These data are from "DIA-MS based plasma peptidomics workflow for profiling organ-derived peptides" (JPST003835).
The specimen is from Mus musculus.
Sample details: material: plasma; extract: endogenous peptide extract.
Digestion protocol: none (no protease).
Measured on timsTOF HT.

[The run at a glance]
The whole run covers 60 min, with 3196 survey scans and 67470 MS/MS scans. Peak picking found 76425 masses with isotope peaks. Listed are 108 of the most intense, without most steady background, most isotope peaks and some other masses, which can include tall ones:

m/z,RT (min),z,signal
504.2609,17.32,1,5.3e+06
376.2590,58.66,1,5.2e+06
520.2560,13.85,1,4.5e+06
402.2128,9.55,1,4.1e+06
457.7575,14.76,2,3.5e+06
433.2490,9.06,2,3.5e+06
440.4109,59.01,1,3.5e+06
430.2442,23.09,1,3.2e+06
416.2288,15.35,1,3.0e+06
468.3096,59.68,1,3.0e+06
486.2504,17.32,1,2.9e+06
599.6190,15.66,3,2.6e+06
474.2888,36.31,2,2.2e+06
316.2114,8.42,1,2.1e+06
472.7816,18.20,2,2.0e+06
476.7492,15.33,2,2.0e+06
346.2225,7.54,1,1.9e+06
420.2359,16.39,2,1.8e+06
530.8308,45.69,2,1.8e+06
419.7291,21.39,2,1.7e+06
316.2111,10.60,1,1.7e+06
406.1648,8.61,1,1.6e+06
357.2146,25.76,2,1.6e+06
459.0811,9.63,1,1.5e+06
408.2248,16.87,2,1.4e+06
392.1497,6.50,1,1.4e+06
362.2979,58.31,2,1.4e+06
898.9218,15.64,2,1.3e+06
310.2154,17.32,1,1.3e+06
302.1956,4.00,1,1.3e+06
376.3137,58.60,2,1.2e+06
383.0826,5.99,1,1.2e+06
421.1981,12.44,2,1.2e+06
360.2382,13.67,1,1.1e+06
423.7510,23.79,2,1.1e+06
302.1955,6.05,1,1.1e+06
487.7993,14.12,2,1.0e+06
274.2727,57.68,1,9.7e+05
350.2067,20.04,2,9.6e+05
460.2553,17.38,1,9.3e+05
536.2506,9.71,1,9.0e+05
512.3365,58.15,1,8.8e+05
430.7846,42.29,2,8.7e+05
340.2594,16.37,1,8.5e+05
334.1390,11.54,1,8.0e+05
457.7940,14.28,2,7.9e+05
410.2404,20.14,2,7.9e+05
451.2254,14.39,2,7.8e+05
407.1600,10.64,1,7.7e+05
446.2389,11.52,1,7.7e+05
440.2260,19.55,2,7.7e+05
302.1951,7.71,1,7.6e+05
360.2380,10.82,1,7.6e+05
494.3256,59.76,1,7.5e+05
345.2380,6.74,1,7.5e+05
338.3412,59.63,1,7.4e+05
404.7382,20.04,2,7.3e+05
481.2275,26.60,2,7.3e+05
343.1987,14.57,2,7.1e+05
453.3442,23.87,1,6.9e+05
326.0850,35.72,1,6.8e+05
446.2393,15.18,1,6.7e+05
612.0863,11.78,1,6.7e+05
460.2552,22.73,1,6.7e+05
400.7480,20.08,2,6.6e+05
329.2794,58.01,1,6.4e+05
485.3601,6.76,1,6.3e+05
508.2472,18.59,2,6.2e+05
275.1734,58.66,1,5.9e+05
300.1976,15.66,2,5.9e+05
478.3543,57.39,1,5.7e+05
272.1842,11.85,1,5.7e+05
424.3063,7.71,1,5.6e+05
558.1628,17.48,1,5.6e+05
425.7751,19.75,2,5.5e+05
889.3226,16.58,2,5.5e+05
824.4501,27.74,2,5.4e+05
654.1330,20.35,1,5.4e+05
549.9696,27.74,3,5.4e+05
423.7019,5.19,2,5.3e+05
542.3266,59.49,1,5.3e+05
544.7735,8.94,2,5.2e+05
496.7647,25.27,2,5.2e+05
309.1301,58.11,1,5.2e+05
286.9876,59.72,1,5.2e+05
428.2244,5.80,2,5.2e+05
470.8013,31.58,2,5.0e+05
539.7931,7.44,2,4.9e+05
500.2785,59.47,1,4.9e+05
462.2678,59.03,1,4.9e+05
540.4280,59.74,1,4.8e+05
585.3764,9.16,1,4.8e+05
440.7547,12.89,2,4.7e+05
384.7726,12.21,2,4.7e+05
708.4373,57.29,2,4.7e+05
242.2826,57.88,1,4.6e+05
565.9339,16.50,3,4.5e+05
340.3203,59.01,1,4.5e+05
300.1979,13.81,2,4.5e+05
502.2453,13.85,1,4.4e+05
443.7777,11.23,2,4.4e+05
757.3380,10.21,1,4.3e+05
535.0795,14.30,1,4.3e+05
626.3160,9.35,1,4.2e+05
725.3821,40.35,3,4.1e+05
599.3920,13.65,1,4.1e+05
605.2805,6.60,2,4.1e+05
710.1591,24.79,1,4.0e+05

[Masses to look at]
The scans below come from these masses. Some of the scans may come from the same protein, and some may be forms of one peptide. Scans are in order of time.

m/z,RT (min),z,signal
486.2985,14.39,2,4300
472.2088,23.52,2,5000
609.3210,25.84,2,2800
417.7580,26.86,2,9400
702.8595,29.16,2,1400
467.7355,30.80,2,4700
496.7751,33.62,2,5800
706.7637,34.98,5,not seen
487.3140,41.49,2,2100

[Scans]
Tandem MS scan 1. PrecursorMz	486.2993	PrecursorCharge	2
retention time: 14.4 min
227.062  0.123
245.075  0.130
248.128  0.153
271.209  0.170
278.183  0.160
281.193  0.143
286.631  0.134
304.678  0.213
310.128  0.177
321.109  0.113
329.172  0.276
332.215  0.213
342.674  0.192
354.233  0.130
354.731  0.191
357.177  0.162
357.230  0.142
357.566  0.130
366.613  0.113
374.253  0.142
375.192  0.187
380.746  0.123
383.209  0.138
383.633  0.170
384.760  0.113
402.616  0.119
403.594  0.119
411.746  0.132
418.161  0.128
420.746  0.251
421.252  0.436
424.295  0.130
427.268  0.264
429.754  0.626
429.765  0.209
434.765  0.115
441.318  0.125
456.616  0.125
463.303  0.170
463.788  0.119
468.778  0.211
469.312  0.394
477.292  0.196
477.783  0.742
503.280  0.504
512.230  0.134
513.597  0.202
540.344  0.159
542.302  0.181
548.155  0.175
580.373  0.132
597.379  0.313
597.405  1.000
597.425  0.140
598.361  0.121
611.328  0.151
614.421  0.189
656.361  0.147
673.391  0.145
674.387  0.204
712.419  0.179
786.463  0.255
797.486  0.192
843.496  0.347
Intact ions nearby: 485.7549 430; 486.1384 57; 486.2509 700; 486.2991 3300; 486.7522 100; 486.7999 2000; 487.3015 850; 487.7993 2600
Proposed sequence: KGLGIKQDI
Reliability: firm
Alternative assignments: none
Annotated peaks: 375.192 [y3], 503.280 [y4], 673.391 [y6], 786.463 [y7], 843.496 [y8], 469.312 [b5], 597.405 [b6], 420.746 [b8²⁺], 357.177 [y3-H2O], 598.361 [y5-H2O], 656.361 [y6-NH3], 281.193 [b3-H2O], 580.373 [b6-NH3], 354.233 [b7-H2O²⁺], 354.731 [b7-NH3²⁺], 411.746 [b8-H2O²⁺], 271.209 [a3], 441.318 [a5], 477.292 [prec-H2O²⁺], 477.783 [prec-NH3²⁺], 427.268 [int(GIKQ)]

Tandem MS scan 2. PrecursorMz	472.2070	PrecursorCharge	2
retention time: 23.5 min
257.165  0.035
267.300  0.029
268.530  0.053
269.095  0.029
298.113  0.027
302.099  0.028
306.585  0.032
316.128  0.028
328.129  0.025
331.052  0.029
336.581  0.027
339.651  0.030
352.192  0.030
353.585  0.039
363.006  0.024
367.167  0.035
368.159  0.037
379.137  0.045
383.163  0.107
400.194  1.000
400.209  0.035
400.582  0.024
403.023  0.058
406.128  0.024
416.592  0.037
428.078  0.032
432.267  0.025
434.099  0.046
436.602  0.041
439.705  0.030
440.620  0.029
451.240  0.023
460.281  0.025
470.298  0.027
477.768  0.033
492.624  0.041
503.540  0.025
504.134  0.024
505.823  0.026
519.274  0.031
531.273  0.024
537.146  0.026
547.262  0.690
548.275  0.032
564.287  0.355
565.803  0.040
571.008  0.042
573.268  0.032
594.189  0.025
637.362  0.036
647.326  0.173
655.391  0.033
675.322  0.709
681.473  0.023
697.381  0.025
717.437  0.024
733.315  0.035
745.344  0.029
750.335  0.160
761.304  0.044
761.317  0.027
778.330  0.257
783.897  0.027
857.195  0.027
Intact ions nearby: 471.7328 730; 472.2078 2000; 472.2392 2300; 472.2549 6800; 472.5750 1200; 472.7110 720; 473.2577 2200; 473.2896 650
Proposed sequence: RGADFQCF
Reliability: good
Alternative assignments: none
Annotated peaks: 269.095 [y2], 400.194 [b4], 547.262 [b5], 675.322 [b6], 778.330 [b7], 383.163 [b4-NH3], 761.304 [b7-NH3], 647.326 [a6], 750.335 [a7]

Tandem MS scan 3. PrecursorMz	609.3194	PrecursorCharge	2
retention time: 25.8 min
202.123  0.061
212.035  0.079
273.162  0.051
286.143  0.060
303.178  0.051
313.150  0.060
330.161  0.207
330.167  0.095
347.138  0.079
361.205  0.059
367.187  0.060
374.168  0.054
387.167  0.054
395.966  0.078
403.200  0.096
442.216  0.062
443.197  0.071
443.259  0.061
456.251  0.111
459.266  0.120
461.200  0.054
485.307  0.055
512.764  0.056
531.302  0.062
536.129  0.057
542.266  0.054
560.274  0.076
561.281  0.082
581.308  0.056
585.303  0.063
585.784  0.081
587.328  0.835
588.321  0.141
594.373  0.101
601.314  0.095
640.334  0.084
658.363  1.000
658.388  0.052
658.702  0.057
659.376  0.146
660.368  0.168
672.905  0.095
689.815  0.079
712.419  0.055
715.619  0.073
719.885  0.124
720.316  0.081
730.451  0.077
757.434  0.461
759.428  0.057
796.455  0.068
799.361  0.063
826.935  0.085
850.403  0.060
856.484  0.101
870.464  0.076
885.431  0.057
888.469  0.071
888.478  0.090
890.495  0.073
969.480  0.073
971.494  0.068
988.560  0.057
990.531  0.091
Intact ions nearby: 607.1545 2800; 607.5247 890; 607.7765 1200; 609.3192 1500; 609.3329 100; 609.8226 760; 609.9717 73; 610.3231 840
Proposed sequence: DITMVAGGLGRQ
Reliability: good
Alternative assignments: none
Annotated peaks: 303.178 [y2], 587.328 [y6], 658.363 [y7], 757.434 [y8], 888.469 [y9], 330.167 [b3], 461.200 [b4], 560.274 [b5], 456.251 [y4-NH3], 971.494 [y10-H2O], 443.197 [b4-H2O], 542.266 [b5-H2O], 403.200 [int(TMVA)]

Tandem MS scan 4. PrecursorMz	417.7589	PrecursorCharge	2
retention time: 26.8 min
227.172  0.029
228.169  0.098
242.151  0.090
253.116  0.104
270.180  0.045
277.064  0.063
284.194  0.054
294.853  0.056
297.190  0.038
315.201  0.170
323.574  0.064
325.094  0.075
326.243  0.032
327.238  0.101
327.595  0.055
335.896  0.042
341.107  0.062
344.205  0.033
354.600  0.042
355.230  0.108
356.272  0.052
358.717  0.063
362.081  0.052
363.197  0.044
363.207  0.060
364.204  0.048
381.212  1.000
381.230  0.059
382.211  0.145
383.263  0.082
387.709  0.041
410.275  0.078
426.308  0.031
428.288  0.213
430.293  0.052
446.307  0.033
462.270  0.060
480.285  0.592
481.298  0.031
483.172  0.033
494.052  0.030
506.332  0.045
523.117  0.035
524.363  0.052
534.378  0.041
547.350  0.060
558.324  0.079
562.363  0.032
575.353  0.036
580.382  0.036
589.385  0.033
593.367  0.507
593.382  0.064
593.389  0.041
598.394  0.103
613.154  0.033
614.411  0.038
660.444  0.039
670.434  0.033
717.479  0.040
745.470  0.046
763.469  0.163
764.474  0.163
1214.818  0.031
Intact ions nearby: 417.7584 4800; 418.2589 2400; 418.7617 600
Proposed sequence: AGLIVKSF
Reliability: good
Alternative assignments: AAVLVSKF - speculative
Annotated peaks for the first candidate: 253.116 [y2], 381.212 [y3], 480.285 [y4], 593.367 [y5], 297.190 [y5²⁺], 763.469 [y7], 242.151 [b3], 355.230 [b4], 363.207 [y3-H2O], 462.270 [y4-H2O], 575.353 [y5-H2O], 745.470 [y7-H2O], 327.238 [a4], 228.169 [int(VK)], 315.201 [int(VKS)], 326.243 [int(LIV)], 383.263 [int(GLIV)], 428.288 [int(IVKS)]

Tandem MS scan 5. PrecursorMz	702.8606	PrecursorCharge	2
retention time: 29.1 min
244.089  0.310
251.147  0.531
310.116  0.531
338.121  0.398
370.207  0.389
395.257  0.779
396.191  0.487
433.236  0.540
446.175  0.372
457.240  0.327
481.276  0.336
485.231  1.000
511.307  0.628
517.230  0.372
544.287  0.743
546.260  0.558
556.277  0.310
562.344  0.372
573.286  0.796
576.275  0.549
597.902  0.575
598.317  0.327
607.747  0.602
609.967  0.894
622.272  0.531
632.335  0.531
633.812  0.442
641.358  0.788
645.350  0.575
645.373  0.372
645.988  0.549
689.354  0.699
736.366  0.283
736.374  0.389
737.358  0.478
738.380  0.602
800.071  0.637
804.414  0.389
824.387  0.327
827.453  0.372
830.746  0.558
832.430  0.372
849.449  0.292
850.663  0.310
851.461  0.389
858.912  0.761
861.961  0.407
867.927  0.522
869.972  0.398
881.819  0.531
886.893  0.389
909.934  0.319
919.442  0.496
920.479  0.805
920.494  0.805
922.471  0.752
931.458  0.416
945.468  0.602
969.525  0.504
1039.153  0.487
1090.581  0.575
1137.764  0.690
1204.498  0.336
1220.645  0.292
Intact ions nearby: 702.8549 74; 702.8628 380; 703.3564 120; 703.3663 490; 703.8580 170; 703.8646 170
Proposed sequence: DAGAGIALNDNFVK
Reliability: good
Alternative assignments: none
Annotated peaks: 736.366 [y6], 849.449 [y7], 920.479 [y8], 1090.581 [y10], 645.350 [y13²⁺], 244.089 [b3], 485.231 [b6], 556.277 [b7], 832.430 [y7-NH3], 457.240 [a6]

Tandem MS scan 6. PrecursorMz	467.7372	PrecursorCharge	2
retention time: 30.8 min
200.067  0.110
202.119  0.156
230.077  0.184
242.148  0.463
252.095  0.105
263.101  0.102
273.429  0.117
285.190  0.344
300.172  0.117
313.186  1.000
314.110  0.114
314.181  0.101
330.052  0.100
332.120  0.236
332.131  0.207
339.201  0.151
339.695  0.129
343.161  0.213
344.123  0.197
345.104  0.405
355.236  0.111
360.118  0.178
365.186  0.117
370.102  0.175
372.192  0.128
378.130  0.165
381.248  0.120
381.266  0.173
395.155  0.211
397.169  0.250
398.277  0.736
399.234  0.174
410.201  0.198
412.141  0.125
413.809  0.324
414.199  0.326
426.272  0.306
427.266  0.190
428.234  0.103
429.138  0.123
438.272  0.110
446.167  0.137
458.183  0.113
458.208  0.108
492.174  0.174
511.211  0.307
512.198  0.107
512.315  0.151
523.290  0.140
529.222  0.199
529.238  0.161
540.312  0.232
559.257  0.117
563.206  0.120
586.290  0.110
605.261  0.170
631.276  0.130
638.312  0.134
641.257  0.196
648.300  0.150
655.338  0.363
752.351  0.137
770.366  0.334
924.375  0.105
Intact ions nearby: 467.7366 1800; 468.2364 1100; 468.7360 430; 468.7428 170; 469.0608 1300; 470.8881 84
Proposed sequence: AGIALNDNF
Reliability: firm
Alternative assignments: none
Annotated peaks: 395.155 [y3], 242.148 [b3], 313.186 [b4], 426.272 [b5], 540.312 [b6], 655.338 [b7], 263.101 [y2-NH3], 378.130 [y3-NH3], 492.174 [y4-NH3], 523.290 [b6-NH3], 638.312 [b7-NH3], 752.351 [b8-NH3], 285.190 [a4], 398.277 [a5], 512.315 [a6], 343.161 [int(LND)], 414.199 [int(ALND)]

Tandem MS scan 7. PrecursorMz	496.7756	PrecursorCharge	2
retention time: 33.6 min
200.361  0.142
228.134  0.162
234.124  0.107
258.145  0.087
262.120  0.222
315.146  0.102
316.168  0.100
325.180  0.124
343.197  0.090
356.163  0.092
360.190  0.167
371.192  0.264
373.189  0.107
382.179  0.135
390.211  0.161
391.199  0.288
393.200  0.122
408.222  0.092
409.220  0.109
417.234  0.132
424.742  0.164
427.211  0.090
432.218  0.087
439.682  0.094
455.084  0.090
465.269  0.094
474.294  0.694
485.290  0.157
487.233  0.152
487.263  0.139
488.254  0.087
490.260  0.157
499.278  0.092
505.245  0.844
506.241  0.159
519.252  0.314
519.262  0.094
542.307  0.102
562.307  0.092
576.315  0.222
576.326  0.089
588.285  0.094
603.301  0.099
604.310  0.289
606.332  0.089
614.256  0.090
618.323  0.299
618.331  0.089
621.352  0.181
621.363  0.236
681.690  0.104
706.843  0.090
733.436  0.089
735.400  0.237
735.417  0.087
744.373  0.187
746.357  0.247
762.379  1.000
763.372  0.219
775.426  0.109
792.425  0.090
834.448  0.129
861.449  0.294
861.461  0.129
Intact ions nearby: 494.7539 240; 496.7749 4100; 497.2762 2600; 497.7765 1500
Proposed sequence: SGLNFKDVL
Reliability: firm
Alternative assignments: none
Annotated peaks: 474.294 [y4], 621.363 [y5], 735.400 [y6], 424.742 [y7²⁺], 258.145 [b3], 519.252 [b5], 762.379 [b7], 861.449 [b8], 744.373 [b7-H2O], 488.254 [prec-NH3²⁺], 343.197 [int(KDV)], 390.211 [int(NFK)], 391.199 [int(FKD)]

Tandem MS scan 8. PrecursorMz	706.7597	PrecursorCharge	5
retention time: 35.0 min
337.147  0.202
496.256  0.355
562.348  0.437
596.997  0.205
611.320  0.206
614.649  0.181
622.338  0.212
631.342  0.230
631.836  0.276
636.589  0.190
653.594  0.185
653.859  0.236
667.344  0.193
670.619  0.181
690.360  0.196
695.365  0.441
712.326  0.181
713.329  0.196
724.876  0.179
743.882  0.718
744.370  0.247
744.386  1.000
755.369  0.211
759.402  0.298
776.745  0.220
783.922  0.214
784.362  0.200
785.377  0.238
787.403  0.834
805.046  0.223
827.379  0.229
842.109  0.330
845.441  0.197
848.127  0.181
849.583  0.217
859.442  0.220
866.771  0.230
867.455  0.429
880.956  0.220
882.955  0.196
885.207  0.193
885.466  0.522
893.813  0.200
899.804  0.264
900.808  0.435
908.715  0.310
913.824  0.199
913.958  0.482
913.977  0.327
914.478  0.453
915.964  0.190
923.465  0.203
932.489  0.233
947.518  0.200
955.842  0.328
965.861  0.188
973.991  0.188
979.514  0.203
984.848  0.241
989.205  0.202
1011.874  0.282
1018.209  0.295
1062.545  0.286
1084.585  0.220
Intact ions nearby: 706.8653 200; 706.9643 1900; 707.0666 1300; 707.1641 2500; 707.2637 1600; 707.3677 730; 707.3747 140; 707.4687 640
Proposed sequence: unknown

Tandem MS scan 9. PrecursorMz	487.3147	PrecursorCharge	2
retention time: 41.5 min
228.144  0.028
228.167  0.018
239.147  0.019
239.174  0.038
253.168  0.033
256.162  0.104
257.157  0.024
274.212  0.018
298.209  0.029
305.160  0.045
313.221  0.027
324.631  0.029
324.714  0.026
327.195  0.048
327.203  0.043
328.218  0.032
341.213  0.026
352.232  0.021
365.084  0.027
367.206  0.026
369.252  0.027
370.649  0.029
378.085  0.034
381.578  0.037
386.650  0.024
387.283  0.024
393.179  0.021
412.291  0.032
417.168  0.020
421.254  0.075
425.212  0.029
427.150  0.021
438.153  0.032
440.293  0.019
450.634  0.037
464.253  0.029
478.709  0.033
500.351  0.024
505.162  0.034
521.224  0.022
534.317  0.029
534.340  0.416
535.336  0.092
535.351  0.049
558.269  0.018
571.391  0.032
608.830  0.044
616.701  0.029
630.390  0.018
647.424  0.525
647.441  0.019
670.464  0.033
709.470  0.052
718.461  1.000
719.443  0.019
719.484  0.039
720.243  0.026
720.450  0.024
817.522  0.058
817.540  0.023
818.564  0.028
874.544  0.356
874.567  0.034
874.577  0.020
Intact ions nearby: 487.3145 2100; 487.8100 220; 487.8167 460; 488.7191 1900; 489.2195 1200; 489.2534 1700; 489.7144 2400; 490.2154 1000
Proposed sequence: VGVAILVRF
Reliability: firm
Alternative assignments: none
Annotated peaks: 421.254 [y3], 534.340 [y4], 647.424 [y5], 718.461 [y6], 817.522 [y7], 874.544 [y8], 256.162 [b3], 327.203 [b4], 440.293 [b5], 305.160 [y2-NH3], 630.390 [y5-NH3], 535.351 [b6-H2O], 228.167 [a3], 412.291 [a5]

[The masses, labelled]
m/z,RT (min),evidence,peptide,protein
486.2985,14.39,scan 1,KGLGIKQDI,Sel1l
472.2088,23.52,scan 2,RGADFQCF,Col18a1
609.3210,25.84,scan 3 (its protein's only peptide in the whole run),DITMVAGGLGRQ,Atp6ap1 (rests on one peptide)
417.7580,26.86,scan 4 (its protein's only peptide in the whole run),AGLIVKSF,Rptor (rests on one peptide)
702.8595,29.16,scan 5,DAGAGIALNDNFVK,Gapdh
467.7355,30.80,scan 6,AGIALNDNF,Gapdh (or a close relative)
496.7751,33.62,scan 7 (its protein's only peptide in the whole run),SGLNFKDVL,Arid5b (rests on one peptide)
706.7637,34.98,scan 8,not assigned,-
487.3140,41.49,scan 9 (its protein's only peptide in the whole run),VGVAILVRF,Cygb (rests on one peptide)

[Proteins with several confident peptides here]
- Scans 5 and 6: 2 peptides of Glyceraldehyde-3-phosphate dehydrogenase (Gapdh, P16858). These scans cover residues 294-307 of its 333 residues. 1 of the peptides could also come from a close relative.